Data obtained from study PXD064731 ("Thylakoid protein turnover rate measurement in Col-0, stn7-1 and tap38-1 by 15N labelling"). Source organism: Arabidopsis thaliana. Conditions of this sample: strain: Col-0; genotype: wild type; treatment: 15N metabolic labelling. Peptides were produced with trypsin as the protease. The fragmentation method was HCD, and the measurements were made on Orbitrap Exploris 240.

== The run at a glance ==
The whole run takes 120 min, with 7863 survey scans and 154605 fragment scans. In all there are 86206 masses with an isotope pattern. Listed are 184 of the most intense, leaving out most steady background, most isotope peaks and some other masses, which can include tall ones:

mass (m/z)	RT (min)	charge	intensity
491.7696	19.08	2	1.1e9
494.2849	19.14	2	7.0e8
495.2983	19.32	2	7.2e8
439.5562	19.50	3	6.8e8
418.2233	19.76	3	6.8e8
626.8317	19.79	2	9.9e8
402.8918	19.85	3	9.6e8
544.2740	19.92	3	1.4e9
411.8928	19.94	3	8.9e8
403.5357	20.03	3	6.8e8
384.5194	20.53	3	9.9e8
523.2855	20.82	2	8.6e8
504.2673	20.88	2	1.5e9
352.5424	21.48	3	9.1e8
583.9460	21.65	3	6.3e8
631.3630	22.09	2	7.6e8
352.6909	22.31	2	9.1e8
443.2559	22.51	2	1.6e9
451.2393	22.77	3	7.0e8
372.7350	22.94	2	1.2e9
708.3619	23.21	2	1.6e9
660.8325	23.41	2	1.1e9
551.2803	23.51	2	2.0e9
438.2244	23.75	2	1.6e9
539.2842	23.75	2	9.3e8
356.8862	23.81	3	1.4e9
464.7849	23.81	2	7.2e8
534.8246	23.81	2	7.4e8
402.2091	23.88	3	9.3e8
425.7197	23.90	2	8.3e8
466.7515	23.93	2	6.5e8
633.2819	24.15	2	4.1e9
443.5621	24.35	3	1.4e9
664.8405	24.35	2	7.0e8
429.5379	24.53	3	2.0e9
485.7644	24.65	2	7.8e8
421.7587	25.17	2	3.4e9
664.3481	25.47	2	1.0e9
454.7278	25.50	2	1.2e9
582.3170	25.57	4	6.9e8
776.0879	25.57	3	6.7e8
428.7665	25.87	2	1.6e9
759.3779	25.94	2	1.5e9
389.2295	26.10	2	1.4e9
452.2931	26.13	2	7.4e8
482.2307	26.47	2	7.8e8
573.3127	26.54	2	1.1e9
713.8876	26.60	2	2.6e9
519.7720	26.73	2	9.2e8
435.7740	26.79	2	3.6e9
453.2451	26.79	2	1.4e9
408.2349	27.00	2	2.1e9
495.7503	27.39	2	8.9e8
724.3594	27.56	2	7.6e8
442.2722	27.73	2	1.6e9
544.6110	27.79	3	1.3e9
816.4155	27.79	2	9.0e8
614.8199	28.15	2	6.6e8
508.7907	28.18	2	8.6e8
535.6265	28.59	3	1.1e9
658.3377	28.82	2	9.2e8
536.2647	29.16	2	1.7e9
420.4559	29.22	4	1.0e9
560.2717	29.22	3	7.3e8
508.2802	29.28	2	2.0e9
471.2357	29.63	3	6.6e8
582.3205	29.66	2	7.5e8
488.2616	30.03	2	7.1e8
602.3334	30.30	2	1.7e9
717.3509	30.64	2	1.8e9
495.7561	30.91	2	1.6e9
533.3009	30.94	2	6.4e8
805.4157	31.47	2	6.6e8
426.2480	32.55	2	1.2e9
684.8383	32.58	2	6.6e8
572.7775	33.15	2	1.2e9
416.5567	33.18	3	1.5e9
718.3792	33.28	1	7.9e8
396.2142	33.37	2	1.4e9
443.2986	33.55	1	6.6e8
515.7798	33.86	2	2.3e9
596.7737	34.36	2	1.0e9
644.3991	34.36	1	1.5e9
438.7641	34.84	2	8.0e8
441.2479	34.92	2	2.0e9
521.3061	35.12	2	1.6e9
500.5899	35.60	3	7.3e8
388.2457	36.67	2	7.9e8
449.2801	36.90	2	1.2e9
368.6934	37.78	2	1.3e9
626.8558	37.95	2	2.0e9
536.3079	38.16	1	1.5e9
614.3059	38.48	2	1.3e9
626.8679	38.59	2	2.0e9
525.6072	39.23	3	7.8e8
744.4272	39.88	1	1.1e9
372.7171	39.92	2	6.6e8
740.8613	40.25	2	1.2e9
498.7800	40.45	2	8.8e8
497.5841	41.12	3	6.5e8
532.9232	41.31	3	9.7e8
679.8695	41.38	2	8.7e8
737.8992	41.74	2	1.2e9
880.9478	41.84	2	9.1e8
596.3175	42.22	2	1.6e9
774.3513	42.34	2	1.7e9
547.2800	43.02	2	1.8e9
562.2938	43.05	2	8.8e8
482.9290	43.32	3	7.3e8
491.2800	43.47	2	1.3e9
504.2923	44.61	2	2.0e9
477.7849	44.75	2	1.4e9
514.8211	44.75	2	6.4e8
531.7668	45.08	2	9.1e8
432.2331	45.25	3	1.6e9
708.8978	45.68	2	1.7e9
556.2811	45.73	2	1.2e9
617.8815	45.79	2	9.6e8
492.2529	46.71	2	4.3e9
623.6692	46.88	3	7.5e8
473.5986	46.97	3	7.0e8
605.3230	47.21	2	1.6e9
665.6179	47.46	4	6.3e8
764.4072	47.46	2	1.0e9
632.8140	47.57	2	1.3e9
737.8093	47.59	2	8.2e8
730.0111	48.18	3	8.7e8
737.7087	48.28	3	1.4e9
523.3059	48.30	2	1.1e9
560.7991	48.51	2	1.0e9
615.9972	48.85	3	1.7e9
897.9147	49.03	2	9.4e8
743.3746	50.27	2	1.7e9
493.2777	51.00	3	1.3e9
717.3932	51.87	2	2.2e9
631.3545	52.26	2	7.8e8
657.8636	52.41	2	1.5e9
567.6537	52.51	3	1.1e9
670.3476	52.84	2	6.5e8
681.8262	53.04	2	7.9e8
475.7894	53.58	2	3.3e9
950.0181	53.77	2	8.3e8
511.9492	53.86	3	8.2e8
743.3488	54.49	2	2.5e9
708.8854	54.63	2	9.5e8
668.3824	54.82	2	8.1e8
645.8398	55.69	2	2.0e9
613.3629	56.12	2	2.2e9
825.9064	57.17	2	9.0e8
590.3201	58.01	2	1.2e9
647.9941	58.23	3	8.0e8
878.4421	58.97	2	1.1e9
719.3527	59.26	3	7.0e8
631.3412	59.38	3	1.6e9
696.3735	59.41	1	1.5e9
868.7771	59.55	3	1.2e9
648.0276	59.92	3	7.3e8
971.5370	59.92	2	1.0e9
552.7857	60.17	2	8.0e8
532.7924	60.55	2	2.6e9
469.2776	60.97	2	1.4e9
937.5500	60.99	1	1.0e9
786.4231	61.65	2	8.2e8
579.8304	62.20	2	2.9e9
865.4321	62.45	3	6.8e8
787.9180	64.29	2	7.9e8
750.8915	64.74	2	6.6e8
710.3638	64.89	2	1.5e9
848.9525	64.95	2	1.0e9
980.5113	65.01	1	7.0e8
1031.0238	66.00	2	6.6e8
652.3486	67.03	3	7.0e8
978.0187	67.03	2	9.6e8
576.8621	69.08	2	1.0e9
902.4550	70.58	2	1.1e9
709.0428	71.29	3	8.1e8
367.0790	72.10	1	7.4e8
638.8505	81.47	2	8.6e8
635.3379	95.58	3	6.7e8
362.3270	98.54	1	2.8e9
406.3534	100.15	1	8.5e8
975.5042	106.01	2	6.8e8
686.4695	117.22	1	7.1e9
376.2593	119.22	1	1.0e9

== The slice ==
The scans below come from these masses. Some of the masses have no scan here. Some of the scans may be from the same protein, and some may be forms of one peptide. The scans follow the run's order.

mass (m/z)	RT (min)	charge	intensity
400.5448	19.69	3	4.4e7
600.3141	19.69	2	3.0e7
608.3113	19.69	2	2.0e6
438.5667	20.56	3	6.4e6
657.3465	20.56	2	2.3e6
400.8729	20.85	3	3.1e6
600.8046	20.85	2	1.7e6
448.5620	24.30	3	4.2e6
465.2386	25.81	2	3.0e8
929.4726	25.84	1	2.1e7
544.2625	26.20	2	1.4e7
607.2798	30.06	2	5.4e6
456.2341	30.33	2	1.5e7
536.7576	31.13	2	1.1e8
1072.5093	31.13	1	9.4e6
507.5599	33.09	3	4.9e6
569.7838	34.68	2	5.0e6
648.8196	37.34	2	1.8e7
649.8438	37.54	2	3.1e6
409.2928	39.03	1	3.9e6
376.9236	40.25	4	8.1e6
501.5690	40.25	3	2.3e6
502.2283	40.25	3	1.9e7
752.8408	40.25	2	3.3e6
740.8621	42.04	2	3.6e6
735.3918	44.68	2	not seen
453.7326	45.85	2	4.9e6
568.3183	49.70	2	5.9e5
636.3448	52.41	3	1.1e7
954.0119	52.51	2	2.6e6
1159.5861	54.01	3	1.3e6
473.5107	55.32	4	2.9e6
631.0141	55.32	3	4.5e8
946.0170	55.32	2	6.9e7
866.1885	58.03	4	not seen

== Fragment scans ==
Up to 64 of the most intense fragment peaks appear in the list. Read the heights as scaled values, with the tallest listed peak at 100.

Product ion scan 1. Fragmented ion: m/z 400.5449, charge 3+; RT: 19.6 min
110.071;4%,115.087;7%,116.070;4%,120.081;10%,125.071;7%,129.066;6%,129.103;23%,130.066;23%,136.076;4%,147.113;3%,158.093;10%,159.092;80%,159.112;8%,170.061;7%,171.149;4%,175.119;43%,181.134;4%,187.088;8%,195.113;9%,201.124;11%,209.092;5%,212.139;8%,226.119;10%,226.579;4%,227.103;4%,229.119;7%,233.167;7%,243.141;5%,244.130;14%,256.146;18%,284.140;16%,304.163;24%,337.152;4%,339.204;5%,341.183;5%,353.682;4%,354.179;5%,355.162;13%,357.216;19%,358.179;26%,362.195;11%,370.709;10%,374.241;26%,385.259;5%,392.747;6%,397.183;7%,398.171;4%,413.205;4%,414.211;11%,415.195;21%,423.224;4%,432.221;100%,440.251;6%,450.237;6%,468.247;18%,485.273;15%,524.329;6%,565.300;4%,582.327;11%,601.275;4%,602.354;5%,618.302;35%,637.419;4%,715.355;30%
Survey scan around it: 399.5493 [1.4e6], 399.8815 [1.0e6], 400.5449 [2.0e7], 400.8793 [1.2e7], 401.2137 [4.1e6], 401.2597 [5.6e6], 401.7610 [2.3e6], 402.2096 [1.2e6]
Matched peaks:
y3	432.221
immonium W	159.092
y1	175.119
y4	618.302
y5	715.355
y5^2	358.179
y2	304.163
y3-NH3	415.195
b3	357.216
internal PW-CO	256.146
b4-NH3	468.247
internal PW	284.140
b4	485.273
b2	244.130
b5	582.327
y3-H2O	414.211
internal DI-CO	201.124
y1-NH3	158.093
b2-H2O	226.119
internal DI	229.119
b3-H2O	339.204
b4^2	243.141
y4-NH3	601.275
b2-NH3	227.103
b5-NH3	565.300
y6-H2O^2	413.205
Sequences that fit:
* KDIQPWQER (confidence 0.99)
Source protein: Photosystem II CP43 reaction center protein (psbC, P56778)

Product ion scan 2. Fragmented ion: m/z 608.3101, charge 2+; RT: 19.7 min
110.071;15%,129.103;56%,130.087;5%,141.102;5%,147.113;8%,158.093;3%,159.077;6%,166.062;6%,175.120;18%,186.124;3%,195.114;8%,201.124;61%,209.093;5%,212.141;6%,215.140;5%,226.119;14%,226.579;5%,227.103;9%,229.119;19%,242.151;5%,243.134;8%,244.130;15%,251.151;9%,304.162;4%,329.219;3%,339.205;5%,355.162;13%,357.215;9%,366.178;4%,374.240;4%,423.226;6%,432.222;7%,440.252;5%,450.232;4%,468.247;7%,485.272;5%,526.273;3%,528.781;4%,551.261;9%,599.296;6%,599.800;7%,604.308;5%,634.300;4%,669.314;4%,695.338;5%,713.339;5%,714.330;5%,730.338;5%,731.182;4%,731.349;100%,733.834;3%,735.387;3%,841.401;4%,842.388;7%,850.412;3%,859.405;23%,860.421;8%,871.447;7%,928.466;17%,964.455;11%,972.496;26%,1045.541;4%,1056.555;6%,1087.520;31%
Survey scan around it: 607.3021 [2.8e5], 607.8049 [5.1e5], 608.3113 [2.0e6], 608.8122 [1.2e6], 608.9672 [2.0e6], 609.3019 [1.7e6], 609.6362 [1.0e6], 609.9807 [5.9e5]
Compared with scan 1, this peptide measures about 15.99 Da heavier. Shared peaks include that scan's b2, b3, b4, y1, y2 and y3. Moved by the same mass, divided by the ion's charge: that scan's y4 to 634.300, y5 to 731.349, y5^2 to 366.178.
Matched peaks:
y5	731.349
internal DI-CO	201.124
y8	1087.520
y7	972.496
y6	859.405
internal DI	229.119
y1	175.120
b2	244.130
b2-H2O	226.119
b3	357.215
b2-NH3	227.103
y6-NH3	842.388
precursor-NH3^2	599.800
b4-NH3	468.247
y3	432.222
y5-NH3	714.330
b4	485.272
b3-H2O	339.205
y5-H2O	713.339
internal IQ	242.151
y2	304.162
y6-H2O	841.401
y4	634.300
y5^2	366.178
y1-NH3	158.093
a3	329.219
Sequences that fit:
* KDIQPW[+15.9949]QER (confidence 0.75)
* other (confidence 0.25)
Source protein: Photosystem II CP43 reaction center protein (psbC, P56778), if the peptide is right

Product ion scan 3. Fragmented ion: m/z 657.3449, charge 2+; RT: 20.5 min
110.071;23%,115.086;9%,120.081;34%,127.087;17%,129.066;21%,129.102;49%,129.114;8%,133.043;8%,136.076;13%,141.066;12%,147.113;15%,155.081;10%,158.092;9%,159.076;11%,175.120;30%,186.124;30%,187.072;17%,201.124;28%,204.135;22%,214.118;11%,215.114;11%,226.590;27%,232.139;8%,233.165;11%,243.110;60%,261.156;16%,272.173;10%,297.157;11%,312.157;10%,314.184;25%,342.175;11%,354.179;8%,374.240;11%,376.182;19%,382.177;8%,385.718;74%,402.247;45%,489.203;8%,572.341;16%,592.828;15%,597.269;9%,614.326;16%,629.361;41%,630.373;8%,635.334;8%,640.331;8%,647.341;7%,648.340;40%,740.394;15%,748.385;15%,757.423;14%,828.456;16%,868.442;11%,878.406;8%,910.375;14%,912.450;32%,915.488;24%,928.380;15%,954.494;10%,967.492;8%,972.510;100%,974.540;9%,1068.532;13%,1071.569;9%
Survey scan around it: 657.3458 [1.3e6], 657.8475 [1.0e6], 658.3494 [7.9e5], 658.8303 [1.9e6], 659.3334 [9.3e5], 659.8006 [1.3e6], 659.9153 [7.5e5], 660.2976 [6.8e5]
Matched peaks:
y11	972.510
b3	243.110
y1-H2O	129.102
y7	629.361
precursor-H2O^2	648.340
y2-H2O	186.124
a4	314.184
y10	915.488
y2	204.135
b2	129.066
y9	828.456
y6	572.341
y1	147.113
y8-NH3	740.394
y8	757.423
y4	374.240
a3	215.114
b4	342.175
y11-H2O	954.494
y12	1071.569
b5-NH3	382.177
internal AQGP	354.179
Sequences that fit:
* GANVGSAQGPTGLGK (confidence 0.99)
Source protein: Photosystem II CP43 reaction center protein (psbC, P56778)

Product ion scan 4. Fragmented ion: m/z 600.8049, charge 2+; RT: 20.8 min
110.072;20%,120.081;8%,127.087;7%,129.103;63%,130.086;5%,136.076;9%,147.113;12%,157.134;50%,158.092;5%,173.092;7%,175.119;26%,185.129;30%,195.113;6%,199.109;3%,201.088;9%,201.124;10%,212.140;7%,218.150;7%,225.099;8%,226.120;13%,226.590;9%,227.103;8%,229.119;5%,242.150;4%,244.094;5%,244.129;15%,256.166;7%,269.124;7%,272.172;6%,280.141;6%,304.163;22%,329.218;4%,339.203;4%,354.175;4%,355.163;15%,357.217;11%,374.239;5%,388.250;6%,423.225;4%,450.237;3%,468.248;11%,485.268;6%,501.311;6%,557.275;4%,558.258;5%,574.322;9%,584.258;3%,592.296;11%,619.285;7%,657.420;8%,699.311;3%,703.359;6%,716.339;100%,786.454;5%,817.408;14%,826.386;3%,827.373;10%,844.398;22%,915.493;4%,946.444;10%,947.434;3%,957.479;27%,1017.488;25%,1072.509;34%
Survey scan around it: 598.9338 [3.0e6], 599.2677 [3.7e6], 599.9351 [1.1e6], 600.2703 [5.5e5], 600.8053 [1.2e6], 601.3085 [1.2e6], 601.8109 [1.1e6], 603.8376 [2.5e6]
Relative to scan 1, this peptide measures about 0.98 Da heavier. The peaks in common include scan 1's b2, b3, b4, y1 and y2. Shifted by that mass: scan 1's y4 to 619.285, y5 to 716.339.
Matched peaks:
y5	716.339
y8	1072.509
y7	957.479
y1	175.119
y2	304.163
y6	844.398
b2	244.129
b2-H2O	226.120
b3	357.217
b4-NH3	468.248
precursor-NH3^2	592.296
y6-NH3	827.373
internal DI-CO	201.124
b2-NH3	227.103
y4	619.285
b4	485.268
y1-NH3	158.092
internal DI	229.119
internal IQ	242.150
a3	329.218
b3-H2O	339.203
y6-H2O	826.386
y5-NH3	699.311
Sequences that fit:
* KDIQPWQ[+0.9840]ER (confidence 0.98)
Source protein: Photosystem II CP43 reaction center protein (psbC, P56778)

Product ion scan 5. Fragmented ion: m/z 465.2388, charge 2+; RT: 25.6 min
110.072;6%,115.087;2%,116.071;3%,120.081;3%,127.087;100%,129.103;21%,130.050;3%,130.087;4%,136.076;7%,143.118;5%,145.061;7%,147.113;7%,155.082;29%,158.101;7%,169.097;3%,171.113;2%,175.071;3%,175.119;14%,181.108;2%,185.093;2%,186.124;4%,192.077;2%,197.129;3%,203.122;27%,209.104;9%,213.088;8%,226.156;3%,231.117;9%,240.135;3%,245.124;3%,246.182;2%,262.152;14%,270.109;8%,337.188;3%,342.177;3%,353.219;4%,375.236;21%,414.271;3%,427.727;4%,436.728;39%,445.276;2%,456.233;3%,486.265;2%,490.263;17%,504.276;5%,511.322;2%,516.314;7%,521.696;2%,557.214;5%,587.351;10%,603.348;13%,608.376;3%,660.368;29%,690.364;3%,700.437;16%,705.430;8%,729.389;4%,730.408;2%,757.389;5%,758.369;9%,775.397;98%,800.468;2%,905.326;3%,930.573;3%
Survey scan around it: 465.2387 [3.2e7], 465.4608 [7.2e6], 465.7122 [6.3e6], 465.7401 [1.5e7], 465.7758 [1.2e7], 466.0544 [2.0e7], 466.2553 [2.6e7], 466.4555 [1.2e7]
Matched peaks:
a2	127.087
y7	775.397
y8^2	436.728
y6	660.368
b2	155.082
y3	375.236
y4	490.263
y2	262.152
y1	175.119
y5	603.348
y7-NH3	758.369
b3	270.109
internal PN[+0.9840]	213.088
y7-H2O	757.389
internal GL-CO	143.118
y8-H2O^2	427.727
y2-NH3	245.124
precursor-H2O^2	456.233
internal PN[+0.9840]-CO	185.093
internal GL	171.113
Sequences that fit:
* GPN[+0.9840]GLDLSR (confidence 0.99)
Source protein: Photosystem II CP43 reaction center protein (psbC, P56778)

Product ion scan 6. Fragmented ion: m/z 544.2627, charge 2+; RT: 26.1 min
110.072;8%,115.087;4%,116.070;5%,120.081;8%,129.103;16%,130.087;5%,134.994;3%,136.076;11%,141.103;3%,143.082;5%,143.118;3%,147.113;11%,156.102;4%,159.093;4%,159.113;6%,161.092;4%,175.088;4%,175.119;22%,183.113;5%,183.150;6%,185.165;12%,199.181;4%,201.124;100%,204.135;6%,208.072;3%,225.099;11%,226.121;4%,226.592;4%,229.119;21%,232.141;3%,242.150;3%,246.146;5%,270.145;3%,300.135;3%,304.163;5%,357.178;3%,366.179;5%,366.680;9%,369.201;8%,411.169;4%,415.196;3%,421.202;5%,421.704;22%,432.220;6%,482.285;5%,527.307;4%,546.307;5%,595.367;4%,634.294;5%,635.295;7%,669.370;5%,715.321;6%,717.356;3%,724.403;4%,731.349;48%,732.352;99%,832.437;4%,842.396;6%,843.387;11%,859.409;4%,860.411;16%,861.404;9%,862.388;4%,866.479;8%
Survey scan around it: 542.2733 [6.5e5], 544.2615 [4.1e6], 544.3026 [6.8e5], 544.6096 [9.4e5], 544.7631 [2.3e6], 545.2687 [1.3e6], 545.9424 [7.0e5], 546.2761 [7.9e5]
Against scan 1, the neutral mass is about 112.10 Da lighter. The peaks in common include scan 1's y1, y2 and y3.
Matched peaks:
a2	201.124
y5	731.349
y1	175.119
b2	229.119
y3	432.220
y2	304.163
y6-H2O^2	421.202
y5^2	366.179
y4	634.294
immonium W	159.093
y6	859.409
y3-NH3	415.196
b3	357.178
Sequences that fit:
* DIQPW[+15.9949]QER (confidence 0.75)
* other (confidence 0.25)
Source protein: Photosystem II CP43 reaction center protein (psbC, P56778), if the peptide is right

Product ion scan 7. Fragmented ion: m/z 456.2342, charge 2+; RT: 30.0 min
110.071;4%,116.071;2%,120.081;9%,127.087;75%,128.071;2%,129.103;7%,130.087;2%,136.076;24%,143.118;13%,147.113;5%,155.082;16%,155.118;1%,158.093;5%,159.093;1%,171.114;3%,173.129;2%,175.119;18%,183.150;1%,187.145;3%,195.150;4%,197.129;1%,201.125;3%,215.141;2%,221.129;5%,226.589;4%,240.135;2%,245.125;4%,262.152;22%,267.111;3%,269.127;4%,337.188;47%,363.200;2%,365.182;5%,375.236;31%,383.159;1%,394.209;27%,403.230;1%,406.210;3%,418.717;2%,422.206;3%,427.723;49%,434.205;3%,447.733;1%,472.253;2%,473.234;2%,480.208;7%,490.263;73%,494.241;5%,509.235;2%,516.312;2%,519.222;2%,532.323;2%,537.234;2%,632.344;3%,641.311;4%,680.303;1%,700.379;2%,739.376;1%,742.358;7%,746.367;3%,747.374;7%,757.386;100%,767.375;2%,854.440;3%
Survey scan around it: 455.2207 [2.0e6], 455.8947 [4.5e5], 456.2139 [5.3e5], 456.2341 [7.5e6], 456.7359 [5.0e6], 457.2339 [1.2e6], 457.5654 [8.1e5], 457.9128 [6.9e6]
Compared with scan 5, this peptide measures about 18.01 Da lighter. Recurring here: that scan's b2, y1, y2, y3 and y4. Moved by the same mass, divided by the ion's charge: scan 5's y7 to 757.386, y8^2 to 427.723.
Matched peaks:
y7	757.386
a2	127.087
y4	490.263
y8^2	427.723
y3	375.236
a5	394.209
y2	262.152
y1	175.119
b2	155.082
internal GL-CO	143.118
internal PN[-17.0265]GLD	480.208
internal PN[-17.0265]GL	365.182
y1-NH3	158.093
y2-NH3	245.125
b5	422.206
internal GL	171.114
internal LS	201.125
y8	854.440
internal LS-CO	173.129
b6	537.234
b6-H2O	519.222
y4-H2O	472.253
y4-NH3	473.234
y8-H2O^2	418.717
a6	509.235
y7-H2O	739.376
internal N[-17.0265]GLD	383.159
Sequences that fit:
* GPN[-17.0265]GLDLSR (confidence 0.60)
* other (confidence 0.40)
Source protein: Photosystem II CP43 reaction center protein (psbC, P56778), if the peptide is right

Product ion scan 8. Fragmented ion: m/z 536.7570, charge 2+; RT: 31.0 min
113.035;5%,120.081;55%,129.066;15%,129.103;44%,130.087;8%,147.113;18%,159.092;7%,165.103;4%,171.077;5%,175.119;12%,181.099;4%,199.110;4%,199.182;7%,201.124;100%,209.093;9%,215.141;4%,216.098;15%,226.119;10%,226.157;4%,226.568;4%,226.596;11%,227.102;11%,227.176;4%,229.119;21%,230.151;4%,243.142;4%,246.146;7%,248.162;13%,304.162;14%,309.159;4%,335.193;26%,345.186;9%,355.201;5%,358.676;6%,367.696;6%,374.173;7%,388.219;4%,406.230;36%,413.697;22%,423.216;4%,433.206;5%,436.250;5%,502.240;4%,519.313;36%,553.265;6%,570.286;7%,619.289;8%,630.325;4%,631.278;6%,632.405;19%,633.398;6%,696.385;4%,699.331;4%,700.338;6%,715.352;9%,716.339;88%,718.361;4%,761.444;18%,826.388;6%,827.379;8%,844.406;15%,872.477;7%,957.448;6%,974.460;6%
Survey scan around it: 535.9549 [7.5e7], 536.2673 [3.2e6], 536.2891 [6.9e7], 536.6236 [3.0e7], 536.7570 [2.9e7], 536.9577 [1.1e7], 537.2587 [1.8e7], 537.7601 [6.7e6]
Against scan 4, the neutral mass is about 128.10 Da lighter. Recurring here: scan 4's y1, y2, y4, y5 and y6. Shifted by that mass: scan 4's b3 to 229.119 (b2 here).
Matched peaks:
a2	201.124
y5	716.339
y6-H2O^2	413.697
b2	229.119
y6	844.406
y2	304.162
y1	175.119
y4	619.289
y6-NH3	827.379
immonium W	159.092
y5^2	358.676
y6-H2O	826.388
y3	433.206
Sequences that fit:
* DIQPWQ[+0.9840]ER (confidence 0.99)
Source protein: Photosystem II CP43 reaction center protein (psbC, P56778)

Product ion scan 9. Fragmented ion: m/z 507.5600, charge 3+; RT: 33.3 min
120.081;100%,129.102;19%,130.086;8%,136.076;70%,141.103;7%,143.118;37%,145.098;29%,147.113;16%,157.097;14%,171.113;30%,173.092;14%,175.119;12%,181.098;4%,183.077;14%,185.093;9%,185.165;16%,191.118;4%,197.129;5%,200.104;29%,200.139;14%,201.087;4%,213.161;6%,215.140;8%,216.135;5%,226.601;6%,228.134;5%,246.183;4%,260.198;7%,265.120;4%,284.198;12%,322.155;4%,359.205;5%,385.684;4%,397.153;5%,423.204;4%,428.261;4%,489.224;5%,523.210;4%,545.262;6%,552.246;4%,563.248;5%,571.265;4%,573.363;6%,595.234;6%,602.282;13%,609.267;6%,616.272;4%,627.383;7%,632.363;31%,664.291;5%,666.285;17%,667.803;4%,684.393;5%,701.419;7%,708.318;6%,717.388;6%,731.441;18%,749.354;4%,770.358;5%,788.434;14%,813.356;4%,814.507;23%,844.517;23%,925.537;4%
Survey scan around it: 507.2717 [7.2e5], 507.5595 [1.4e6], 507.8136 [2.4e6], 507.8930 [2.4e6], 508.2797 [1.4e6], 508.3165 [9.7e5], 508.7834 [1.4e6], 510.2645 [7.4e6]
Matched peaks:
immonium F	120.081
y6	666.285
a2	157.097
y1	175.119
b2	185.093
b6	595.234
y5	609.267
b7	708.318
y3-CH4SO	359.205
y3	423.204
y4	552.246
y7	813.356
y2	322.155
Sequences that fit:
* SPTGEVIFGGETM[+15.9949]R with an aluminium ion in place of three protons (+23.958 Da) (unlocalised) (confidence 0.75)
* other (confidence 0.25)
Source protein: Photosystem II CP43 reaction center protein (psbC, P56778), if the peptide is right

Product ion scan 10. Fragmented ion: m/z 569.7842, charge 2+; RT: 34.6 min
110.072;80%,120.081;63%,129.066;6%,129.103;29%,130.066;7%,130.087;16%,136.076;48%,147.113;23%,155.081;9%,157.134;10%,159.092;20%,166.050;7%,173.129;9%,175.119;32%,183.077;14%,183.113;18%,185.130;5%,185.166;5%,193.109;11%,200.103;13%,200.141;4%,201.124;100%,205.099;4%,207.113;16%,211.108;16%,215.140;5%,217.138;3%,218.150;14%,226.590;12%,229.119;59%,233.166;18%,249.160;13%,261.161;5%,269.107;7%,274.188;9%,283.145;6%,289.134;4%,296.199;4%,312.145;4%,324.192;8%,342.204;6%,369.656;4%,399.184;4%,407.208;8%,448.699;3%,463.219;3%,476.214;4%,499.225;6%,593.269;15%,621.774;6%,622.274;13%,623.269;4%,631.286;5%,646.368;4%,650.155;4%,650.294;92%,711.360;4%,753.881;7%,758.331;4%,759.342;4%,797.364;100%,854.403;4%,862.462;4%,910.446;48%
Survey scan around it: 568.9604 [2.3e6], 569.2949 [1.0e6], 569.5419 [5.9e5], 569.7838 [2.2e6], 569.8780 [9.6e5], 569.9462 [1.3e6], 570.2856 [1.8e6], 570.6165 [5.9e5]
Matched peaks:
a2	201.124
y7	797.364
y6	650.294
immonium F	120.081
b2	229.119
y8	910.446
y1	175.119
internal IF-CO	233.166
b2-H2O	211.108
y5	593.269
y3	407.208
b3-H2O	324.192
b3	342.204
internal IF	261.161
internal FG	205.099
y7^2	399.184
y2-NH3	289.134
Sequences that fit:
* EVIFGGETMR (confidence 0.99)
Source protein: Photosystem II CP43 reaction center protein (psbC, P56778)

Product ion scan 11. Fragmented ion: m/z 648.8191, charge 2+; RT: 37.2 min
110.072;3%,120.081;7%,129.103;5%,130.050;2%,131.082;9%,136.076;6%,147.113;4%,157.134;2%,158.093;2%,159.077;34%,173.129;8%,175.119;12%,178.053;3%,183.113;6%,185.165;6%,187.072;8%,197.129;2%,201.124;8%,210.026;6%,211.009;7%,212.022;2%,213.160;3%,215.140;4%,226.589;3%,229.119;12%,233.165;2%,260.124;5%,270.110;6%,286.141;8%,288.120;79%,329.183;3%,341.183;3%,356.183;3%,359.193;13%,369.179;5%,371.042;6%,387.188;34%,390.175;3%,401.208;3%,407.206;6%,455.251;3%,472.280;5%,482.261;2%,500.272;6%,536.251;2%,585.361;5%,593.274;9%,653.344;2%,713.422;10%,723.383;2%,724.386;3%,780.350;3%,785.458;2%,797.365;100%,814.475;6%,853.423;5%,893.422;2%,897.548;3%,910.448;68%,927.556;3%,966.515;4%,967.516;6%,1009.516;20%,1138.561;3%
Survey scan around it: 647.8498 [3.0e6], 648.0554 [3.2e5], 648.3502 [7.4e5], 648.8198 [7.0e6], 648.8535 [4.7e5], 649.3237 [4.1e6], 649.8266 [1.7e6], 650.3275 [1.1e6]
Relative to scan 10, this peptide measures about 158.07 Da heavier. The peaks in common include that scan's y1, y3, y5, y7 and y8. Moved by the same mass: scan 10's b2 to 387.188 (b4 here), b3 to 500.272 (b5 here).
Matched peaks:
y7	797.365
b3	288.120
y8	910.448
b2	159.077
b4	387.188
y9	1009.516
a4	359.193
internal EV	229.119
y1	175.119
a2	131.082
y5	593.274
internal GE	187.072
internal EV-CO	201.124
internal GEV	286.141
immonium F	120.081
b5	500.272
internal VI-CO	185.165
y3	407.206
b3-H2O	270.110
a5	472.280
a3	260.124
b4-H2O	369.179
internal VI	213.160
y10	1138.561
y1-NH3	158.093
b5-H2O	482.261
y4	536.251
y8-NH3	893.422
Sequences that fit:
* TGEVIFGGETMR (confidence 0.99)
Source protein: Photosystem II CP43 reaction center protein (psbC, P56778)

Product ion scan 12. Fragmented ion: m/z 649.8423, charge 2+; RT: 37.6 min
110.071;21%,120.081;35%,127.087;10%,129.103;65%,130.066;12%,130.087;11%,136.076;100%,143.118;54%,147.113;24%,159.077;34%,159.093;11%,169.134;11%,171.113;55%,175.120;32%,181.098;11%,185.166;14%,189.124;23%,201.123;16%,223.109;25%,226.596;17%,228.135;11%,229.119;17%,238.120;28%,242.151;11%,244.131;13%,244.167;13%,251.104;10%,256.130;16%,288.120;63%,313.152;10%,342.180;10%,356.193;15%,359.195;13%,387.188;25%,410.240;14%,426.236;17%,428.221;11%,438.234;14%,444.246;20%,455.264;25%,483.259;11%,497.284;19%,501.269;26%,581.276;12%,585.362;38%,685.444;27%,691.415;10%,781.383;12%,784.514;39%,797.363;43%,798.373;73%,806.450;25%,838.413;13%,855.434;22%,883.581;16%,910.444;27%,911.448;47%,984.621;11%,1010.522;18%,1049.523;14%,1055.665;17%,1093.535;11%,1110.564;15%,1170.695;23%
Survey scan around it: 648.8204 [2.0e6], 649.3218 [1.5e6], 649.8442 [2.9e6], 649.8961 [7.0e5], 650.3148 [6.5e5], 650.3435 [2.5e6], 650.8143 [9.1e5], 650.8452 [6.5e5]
Matched peaks:
b2	171.113
a2	143.118
internal GPT-H2O	238.120
y6	501.269
b5	455.264
y2	189.124
b10	855.434
y5	444.246
y5-H2O	426.236
internal GPT	256.130
b4	356.193
b13	1110.564
b5-NH3	438.234
b10-NH3	838.413
internal VGS	244.131
b9-NH3	781.383
y6-H2O	483.259
b13-NH3	1093.535
b3	242.151
y3-H2O	228.135
internal GANV	342.180
internal GPTG	313.152
Sequences that fit:
* LGANVGSAQGPTGLG (confidence 0.99)
Source protein: Photosystem II CP43 reaction center protein (psbC, P56778)

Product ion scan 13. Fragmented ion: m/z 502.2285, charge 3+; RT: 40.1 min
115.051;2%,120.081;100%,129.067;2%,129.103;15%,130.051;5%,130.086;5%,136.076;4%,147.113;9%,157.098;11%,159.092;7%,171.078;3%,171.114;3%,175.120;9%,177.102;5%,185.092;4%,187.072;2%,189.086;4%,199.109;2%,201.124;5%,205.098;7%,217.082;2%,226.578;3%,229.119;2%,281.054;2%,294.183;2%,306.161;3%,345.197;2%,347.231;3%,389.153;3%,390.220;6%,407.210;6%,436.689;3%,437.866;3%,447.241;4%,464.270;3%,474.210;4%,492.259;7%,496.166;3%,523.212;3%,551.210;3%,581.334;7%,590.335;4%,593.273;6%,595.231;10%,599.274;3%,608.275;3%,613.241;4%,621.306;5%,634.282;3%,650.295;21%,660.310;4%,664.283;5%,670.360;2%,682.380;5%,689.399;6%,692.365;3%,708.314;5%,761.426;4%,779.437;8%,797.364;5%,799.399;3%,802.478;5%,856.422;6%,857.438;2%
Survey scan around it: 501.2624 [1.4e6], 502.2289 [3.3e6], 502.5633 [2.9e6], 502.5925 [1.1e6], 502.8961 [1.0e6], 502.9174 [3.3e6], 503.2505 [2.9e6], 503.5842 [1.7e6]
Relative to scan 11, this peptide measures about 208.04 Da heavier. The peaks in common include that scan's y1, y3, y5 and y7. Moved by the same mass: scan 11's b3 to 496.166 (b5 here), b4 to 595.231 (b6 here), b5 to 708.314 (b7 here).
Matched peaks:
immonium F	120.081
y6	650.295
a2	157.098
b6	595.231
y1	175.120
internal FG	205.098
y5	593.273
y3	407.210
y7	797.364
b7	708.314
internal FG-CO	177.102
b2	185.092
b5	496.166
internal PT-CO	171.114
y2	306.161
internal PT	199.109
internal GG	115.051
internal GE	187.072
Sequences that fit:
* SPTGEVIFGGETMR + an aluminium ion in place of three protons (+23.958 Da) (site open) (confidence 0.90)
Source protein: Photosystem II CP43 reaction center protein (psbC, P56778)

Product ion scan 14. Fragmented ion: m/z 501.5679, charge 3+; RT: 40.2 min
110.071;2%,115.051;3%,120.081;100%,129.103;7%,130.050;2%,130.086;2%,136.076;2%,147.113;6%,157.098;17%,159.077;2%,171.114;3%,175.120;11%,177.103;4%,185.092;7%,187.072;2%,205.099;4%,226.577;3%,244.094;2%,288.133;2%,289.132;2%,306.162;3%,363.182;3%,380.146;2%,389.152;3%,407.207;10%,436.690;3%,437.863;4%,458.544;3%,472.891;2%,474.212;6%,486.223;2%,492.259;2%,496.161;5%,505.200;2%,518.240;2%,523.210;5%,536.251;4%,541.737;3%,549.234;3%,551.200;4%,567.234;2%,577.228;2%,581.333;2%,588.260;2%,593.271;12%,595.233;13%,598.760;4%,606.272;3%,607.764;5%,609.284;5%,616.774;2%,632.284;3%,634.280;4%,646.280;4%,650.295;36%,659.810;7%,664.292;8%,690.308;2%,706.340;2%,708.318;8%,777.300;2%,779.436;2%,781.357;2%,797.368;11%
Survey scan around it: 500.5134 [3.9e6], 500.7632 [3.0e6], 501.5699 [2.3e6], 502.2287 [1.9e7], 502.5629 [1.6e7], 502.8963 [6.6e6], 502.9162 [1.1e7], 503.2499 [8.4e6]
Relative to scan 13, this peptide measures about 1.98 Da lighter. The peaks in common include that scan's b2, y1, y2, y3, y5, y6 and y7. Shifted by that mass: scan 13's b7 to 706.340.
Matched peaks:
immonium F	120.081
y6	650.295
a2	157.098
y5	593.271
y1	175.120
y7	797.368
y3	407.207
y12^2	659.810
b2	185.092
y11^2	609.284
internal FG	205.099
internal FG-CO	177.103
y4	536.251
y2	306.162
internal GG	115.051
y6-H2O	632.284
y4-H2O	518.240
internal GGE	244.094
internal GE	187.072
b7	706.340
y5-H2O^2	288.133
internal TG	159.077
y2-NH3	289.132
Sequences that fit:
* SPTGEVIFGGETMR + a sodium ion in place of a proton (+21.982 Da) (site open) (confidence 0.90)
Source protein: Photosystem II CP43 reaction center protein (psbC, P56778)

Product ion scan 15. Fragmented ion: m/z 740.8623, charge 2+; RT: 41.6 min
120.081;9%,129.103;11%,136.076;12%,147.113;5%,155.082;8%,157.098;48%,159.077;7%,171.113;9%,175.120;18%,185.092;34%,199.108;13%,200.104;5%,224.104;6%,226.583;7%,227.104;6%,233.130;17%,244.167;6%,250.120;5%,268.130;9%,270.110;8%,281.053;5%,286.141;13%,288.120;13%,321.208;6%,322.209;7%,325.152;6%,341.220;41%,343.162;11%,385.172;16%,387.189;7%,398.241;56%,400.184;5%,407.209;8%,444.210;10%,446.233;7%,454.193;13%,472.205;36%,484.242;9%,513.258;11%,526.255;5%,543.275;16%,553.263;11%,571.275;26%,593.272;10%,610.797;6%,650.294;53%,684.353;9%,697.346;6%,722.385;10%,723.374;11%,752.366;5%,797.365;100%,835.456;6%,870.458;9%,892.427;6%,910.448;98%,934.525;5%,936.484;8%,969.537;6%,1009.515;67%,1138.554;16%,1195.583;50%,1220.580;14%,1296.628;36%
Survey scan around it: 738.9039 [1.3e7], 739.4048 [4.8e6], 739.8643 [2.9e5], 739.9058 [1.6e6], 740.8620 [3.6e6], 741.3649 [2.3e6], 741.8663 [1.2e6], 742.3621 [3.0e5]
Relative to scan 14, this peptide measures about 21.97 Da lighter. The peaks in common include that scan's b2, y1, y3, y5, y6 and y7. Shifted by that mass: scan 14's b7 to 684.353.
Matched peaks:
y7	797.365
y8	910.448
y9	1009.515
y6	650.294
y11	1195.583
a2	157.098
y12	1296.628
b5	472.205
b2	185.092
b6	571.275
y1	175.120
internal PTGE	385.172
y10	1138.554
a6	543.275
internal TGE	288.120
b3	286.141
internal PT	199.108
b5-H2O	454.193
b4	343.162
b6-H2O	553.263
a5	444.210
y5	593.272
immonium F	120.081
b3-H2O	268.130
internal PTGEV	484.242
internal PT-CO	171.113
b7	684.353
y3	407.209
internal TGE-H2O	270.110
internal TG	159.077
internal TGEV	387.189
y13^2	697.346
b4-H2O	325.152
Sequences that fit:
* SPTGEVIFGGETMR (confidence 0.99)
Source protein: Photosystem II CP43 reaction center protein (psbC, P56778)

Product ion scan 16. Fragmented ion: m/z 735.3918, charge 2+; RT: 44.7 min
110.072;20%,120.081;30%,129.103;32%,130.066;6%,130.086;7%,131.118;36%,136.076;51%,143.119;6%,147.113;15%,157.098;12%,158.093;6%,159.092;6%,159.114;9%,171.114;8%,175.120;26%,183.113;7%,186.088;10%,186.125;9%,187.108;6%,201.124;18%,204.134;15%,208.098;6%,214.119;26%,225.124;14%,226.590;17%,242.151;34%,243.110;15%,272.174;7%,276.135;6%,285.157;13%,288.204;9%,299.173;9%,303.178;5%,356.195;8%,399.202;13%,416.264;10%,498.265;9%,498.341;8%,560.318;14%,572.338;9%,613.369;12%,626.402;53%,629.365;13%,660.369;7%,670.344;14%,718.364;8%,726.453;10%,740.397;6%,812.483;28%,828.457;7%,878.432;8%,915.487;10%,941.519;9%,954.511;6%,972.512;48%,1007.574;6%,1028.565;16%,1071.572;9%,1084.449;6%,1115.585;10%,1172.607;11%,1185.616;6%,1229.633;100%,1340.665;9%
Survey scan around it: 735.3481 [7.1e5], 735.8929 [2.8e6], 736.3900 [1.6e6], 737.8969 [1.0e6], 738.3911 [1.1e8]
Compared with scan 3, the neutral mass is about 156.09 Da heavier. Recurring here: scan 3's y1, y2, y6, y7, y9, y10, y11 and y12. Moved by the same mass: that scan's b2 to 285.157 (b3 here), b3 to 399.202 (b4 here), b4 to 498.265 (b5 here).
Matched peaks:
y11	972.512
a1	129.103
b2	214.119
y1	147.113
y2	204.134
internal GAN	243.110
b3	285.157
y7	629.365
b4	399.202
b1	157.098
y10	915.487
y6	572.338
a2	186.125
b5	498.265
y12	1071.572
y1-NH3	130.086
y9	828.457
y13	1185.616
y8-NH3	740.397
y11-H2O	954.511
y2-NH3	187.108
Sequences that fit:
* [+43.0058]-LGANVGSAQGPTGLGK (confidence 0.85)
* other (confidence 0.15)
Source protein: Photosystem II CP43 reaction center protein (psbC, P56778)

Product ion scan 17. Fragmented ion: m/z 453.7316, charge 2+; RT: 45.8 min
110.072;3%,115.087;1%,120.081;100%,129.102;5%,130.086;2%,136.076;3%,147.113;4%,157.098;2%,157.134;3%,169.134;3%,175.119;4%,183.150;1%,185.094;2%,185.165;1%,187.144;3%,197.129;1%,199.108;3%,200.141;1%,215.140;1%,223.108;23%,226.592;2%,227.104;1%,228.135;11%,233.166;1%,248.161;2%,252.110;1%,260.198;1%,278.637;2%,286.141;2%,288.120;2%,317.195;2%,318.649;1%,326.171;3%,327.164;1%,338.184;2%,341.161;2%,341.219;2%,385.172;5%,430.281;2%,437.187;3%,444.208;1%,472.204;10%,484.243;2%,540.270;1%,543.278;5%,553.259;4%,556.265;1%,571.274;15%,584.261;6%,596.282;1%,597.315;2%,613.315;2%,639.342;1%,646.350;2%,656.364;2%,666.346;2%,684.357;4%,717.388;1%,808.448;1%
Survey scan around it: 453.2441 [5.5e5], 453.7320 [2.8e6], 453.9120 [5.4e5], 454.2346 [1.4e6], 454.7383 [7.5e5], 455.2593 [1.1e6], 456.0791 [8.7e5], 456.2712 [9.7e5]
Relative to scan 15, the neutral mass is about 574.26 Da lighter. The peaks in common include that scan's b2, b3, b5, b6 and b7. Moved by the same mass: that scan's y7 to 223.108 (y2 here).
Matched peaks:
immonium F	120.081
y2	223.108
b6	571.274
b5	472.204
a6	543.278
internal PTGE	385.172
b7	684.357
b6-H2O	553.259
internal PT	199.108
internal TGE	288.120
b3	286.141
b2	185.094
internal PTGEV	484.243
a7	656.364
a2	157.098
b7-H2O	666.346
a5	444.208
Sequences that fit:
* SPTGEVIFG (confidence 0.95)
Source protein: Photosystem II CP43 reaction center protein (psbC, P56778)

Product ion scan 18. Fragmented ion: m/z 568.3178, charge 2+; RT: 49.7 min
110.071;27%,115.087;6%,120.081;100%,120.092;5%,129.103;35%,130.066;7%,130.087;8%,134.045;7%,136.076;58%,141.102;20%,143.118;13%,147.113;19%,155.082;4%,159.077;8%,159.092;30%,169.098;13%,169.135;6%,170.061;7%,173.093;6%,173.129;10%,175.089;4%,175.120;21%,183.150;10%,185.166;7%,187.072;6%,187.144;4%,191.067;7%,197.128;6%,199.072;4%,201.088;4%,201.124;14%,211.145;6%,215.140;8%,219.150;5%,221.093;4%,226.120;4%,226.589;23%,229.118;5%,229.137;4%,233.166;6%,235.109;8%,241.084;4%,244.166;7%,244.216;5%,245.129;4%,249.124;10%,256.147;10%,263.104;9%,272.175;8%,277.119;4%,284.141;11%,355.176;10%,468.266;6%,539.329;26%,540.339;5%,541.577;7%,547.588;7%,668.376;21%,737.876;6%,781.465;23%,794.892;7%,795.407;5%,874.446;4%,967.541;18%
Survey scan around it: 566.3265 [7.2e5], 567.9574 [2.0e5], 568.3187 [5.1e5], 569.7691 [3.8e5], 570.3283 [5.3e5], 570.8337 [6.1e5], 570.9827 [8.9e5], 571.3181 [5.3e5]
Matched peaks:
immonium W	159.092
y5	539.329
y7	781.465
y6	668.376
a2	141.102
y8	967.541
b2	169.098
b3	355.176
y2	173.093
b4	468.266
y2-H2O	155.082
Sequences that fit:
* APWLEPLRGP (confidence 0.99)
Source protein: Photosystem II CP43 reaction center protein (psbC, P56778)

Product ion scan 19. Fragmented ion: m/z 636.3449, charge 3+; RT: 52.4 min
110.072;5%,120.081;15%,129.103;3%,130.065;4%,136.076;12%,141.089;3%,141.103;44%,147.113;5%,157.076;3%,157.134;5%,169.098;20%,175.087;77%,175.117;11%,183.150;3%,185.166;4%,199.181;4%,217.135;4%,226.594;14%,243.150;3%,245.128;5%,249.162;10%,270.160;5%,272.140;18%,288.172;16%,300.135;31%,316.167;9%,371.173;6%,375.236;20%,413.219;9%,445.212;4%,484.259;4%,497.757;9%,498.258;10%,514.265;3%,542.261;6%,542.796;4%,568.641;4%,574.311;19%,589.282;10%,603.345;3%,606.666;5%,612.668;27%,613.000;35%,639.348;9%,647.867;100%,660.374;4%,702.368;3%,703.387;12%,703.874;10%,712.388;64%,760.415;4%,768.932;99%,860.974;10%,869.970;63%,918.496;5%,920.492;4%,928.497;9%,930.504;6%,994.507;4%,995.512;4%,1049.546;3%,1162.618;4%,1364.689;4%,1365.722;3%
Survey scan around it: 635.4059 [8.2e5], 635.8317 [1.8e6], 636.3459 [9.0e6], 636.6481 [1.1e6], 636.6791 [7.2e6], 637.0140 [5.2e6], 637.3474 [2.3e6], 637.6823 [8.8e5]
Against scan 5, this peptide measures about 977.55 Da heavier. Shared peaks include that scan's y3, y5 and y6.
Matched peaks:
y12^2	647.867
y14^2	768.932
y13^2	712.388
y15^2	869.970
a2	141.103
y16^3 13C	613.000
internal PW[+15.9949]	300.135
y16^3	612.668
y3	375.236
b2	169.098
internal PW[+15.9949]-CO	272.140
internal W[+15.9949]L-CO	288.172
y13-H2O^2	703.387
y13-NH3^2	703.874
internal PW[+15.9949]L	413.219
y9	928.497
internal W[+15.9949]L	316.167
y12-NH3^2	639.348
internal PW[+15.9949]LE	542.261
b3	371.173
y16^2	918.496
y2-NH3	245.128
y14-NH3^2	760.415
b4	484.259
internal W[+15.9949]LE	445.212
y10^2	542.796
y6	660.374
y5	603.345
Sequences that fit:
* APW[+15.9949]LEPLRGPNGLDLSR (confidence 0.90)
Source protein: Photosystem II CP43 reaction center protein (psbC, P56778)

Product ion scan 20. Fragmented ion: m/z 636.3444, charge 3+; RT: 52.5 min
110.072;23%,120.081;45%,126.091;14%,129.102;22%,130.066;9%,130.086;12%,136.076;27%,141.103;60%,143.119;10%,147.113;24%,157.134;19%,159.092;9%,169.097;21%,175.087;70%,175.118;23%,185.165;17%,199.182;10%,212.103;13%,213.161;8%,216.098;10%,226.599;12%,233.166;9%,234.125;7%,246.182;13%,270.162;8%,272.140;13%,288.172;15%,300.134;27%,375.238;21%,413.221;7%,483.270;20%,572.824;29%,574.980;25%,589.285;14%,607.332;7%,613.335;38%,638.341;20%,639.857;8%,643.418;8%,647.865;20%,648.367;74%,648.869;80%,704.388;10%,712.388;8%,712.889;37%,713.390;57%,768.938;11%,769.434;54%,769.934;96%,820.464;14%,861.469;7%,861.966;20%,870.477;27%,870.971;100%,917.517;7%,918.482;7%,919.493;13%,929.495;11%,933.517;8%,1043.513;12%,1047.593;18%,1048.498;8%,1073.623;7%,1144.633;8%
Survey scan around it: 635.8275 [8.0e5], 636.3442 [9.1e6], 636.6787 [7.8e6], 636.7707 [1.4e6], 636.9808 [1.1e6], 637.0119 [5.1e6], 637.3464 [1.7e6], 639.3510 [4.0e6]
Matched peaks:
a2	141.103
y1	175.118
y3	375.238
b2	169.097
y12^2	647.865
y14^2	768.938
immonium W	159.092
y13^2	712.388
y16^2	918.482
Sequences that fit:
* APW[+15.9949]LEPLRGPNGLDLSR (confidence 0.40)
* other (confidence 0.60)
Source protein: Photosystem II CP43 reaction center protein (psbC, P56778), if the peptide is right

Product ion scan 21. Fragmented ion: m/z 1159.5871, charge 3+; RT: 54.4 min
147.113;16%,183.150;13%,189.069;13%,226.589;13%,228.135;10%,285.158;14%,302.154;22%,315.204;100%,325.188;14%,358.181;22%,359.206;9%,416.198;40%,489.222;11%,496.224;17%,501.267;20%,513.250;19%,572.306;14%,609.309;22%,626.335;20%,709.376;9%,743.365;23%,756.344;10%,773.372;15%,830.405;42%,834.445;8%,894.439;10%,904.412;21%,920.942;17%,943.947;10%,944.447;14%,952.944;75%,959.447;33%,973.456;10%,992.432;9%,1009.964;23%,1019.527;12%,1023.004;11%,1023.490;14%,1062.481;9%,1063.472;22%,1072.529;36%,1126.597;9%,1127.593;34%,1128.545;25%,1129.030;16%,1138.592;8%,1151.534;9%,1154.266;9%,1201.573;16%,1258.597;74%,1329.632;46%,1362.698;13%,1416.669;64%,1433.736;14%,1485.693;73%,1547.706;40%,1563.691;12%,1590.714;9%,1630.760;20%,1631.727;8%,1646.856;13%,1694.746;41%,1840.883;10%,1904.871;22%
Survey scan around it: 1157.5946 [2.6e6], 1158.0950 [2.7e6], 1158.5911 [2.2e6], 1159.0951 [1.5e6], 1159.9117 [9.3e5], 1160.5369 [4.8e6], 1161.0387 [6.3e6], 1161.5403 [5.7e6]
Matched peaks:
b9	1063.472
y9-H2O^2	501.267
y13	1433.736
b18^2	944.447
y12	1362.698
y16	1646.856
y9	1019.527
y3	359.206
b8	992.432
y7	834.445
Sequences that fit:
* RSAEYM[+15.9949]THAPLGSLNSVGGVATEINAVNYVSPR (confidence 0.90)
Source protein: Photosystem II CP43 reaction center protein (psbC, P56778)

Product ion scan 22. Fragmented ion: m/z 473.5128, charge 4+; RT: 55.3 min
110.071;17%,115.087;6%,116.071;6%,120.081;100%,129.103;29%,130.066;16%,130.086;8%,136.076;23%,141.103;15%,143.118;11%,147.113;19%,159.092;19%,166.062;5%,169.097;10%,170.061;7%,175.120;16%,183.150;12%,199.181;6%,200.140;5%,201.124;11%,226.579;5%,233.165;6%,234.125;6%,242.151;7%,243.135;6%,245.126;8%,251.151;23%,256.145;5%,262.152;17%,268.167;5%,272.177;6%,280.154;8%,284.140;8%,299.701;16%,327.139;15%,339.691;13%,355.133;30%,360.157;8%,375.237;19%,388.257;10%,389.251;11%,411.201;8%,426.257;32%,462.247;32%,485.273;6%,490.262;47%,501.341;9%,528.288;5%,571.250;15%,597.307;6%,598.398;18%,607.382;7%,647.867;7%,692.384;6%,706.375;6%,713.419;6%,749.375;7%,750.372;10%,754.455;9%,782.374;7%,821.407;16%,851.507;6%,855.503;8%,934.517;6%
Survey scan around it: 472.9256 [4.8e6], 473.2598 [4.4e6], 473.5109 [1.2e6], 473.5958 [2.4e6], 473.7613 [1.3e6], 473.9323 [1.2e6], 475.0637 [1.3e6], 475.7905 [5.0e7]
Compared with scan 19, the neutral mass is about 15.99 Da lighter. Recurring here: scan 19's b2, y3 and y12^2.
Matched peaks:
y4	490.262
immonium W	159.092
y3	375.237
y2	262.152
y1	175.120
a2	141.103
b2	169.097
y2-NH3	245.126
y12^2	647.867
b13-H2O^2	692.384
b5	597.307
Sequences that fit:
* APWLEPLRGPNGLDLSR (confidence 0.90)
Source protein: Photosystem II CP43 reaction center protein (psbC, P56778)

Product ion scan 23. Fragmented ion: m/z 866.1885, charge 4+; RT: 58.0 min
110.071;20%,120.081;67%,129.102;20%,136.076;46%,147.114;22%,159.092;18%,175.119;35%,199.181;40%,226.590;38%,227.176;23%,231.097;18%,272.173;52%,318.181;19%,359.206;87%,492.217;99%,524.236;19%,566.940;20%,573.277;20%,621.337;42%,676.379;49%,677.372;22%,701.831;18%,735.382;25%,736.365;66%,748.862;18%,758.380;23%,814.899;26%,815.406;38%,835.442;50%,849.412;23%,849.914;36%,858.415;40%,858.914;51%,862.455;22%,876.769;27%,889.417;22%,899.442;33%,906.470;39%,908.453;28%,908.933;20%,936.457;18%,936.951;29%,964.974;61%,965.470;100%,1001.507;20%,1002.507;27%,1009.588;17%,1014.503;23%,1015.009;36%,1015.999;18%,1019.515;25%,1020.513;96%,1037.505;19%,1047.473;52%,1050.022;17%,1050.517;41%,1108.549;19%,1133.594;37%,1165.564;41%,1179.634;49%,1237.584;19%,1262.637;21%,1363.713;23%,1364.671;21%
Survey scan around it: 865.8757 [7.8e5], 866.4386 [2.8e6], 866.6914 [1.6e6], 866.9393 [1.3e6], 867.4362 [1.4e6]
Matched peaks:
b19^2 13C	965.470
y9	1020.513
y3	359.206
y6	736.365
b19^2	964.974
y2	272.173
b9	1047.473
b16^2 13C	858.914
y7	835.442
immonium Y	136.076
y5	621.337
b21^2 13C	1050.517
b16^2	858.415
y8	906.470
b15^2 13C	815.406
y10	1133.594
b20^2 13C	1015.009
b16-H2O^2 13C	849.914
y1	175.119
b17-NH3^2	899.442
b18^2 13C	936.951
y9-H2O	1002.507
b15^2	814.899
b16-H2O^2	849.412
b20^2	1014.503
y11	1262.637
immonium H	110.071
b9^2	524.236
b14-H2O^2	748.862
internal TE	231.097
b18^2	936.457
b21^2	1050.022
Sequences that fit:
* RSAEYMTHAPLGSLNSVGGVATEINAVN[+0.9840]YVSPR (confidence 0.98)
Source protein: Photosystem II CP43 reaction center protein (psbC, P56778)

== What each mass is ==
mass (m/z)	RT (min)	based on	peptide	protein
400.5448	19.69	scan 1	KDIQPWQER	psbC
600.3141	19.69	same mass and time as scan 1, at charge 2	KDIQPWQER	psbC
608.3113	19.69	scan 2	KDIQPW[+15.9949]QER (uncertain)	psbC, if the peptide is right
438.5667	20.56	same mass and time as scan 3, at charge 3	GANVGSAQGPTGLGK	psbC
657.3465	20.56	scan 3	GANVGSAQGPTGLGK	psbC
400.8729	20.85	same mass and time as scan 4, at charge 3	KDIQPWQ[+0.9840]ER	psbC
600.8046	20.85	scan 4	KDIQPWQ[+0.9840]ER	psbC
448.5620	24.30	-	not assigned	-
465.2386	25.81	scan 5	GPN[+0.9840]GLDLSR	psbC
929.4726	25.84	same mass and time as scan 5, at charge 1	GPN[+0.9840]GLDLSR	psbC
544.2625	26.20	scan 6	DIQPW[+15.9949]QER (uncertain)	psbC, if the peptide is right
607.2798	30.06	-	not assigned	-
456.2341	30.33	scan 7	GPN[-17.0265]GLDLSR (uncertain)	psbC, if the peptide is right
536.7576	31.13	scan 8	DIQPWQ[+0.9840]ER	psbC
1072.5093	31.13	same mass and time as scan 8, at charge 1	DIQPWQ[+0.9840]ER	psbC
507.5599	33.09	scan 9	SPTGEVIFGGETM[+15.9949]R and an aluminium ion in place of three protons (+23.958 Da), position not fixed by the fragments (uncertain)	psbC, if the peptide is right
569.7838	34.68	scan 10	EVIFGGETMR	psbC
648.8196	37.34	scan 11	TGEVIFGGETMR	psbC
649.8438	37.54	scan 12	LGANVGSAQGPTGLG	psbC
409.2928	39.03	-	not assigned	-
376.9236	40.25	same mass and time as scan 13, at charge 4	SPTGEVIFGGETMR with an aluminium ion in place of three protons (+23.958 Da) (unlocalised)	psbC
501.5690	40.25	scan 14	SPTGEVIFGGETMR and a sodium ion in place of a proton (+21.982 Da), position not fixed by the fragments	psbC
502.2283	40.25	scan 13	SPTGEVIFGGETMR with an aluminium ion in place of three protons (+23.958 Da); the site is not settled	psbC
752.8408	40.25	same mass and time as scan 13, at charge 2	SPTGEVIFGGETMR and an aluminium ion in place of three protons (+23.958 Da), position not fixed by the fragments	psbC
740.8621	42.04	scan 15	SPTGEVIFGGETMR	psbC
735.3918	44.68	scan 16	[+43.0058]-LGANVGSAQGPTGLGK	psbC
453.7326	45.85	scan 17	SPTGEVIFG	psbC
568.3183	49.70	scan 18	APWLEPLRGP	psbC
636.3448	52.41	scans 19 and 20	APW[+15.9949]LEPLRGPNGLDLSR	psbC
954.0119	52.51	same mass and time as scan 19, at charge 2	APW[+15.9949]LEPLRGPNGLDLSR	psbC
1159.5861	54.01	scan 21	RSAEYM[+15.9949]THAPLGSLNSVGGVATEINAVNYVSPR	psbC
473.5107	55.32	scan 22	APWLEPLRGPNGLDLSR	psbC
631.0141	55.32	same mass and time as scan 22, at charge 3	APWLEPLRGPNGLDLSR	psbC
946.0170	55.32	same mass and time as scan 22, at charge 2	APWLEPLRGPNGLDLSR	psbC
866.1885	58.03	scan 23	RSAEYMTHAPLGSLNSVGGVATEINAVN[+0.9840]YVSPR	psbC

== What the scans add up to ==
- Scans 1, 3, 4, 5, 8, 10, 11, 12, 13, 14, 15, 16, 17, 18, 19, 21, 22 and 23: 13 peptides of Photosystem II CP43 reaction center protein (psbC, P56778). These scans cover residues 324-339, 344-357, 363-379 and 382-423 of its 473 residues. Scans 2, 6, 7, 9 and 20 may belong here too.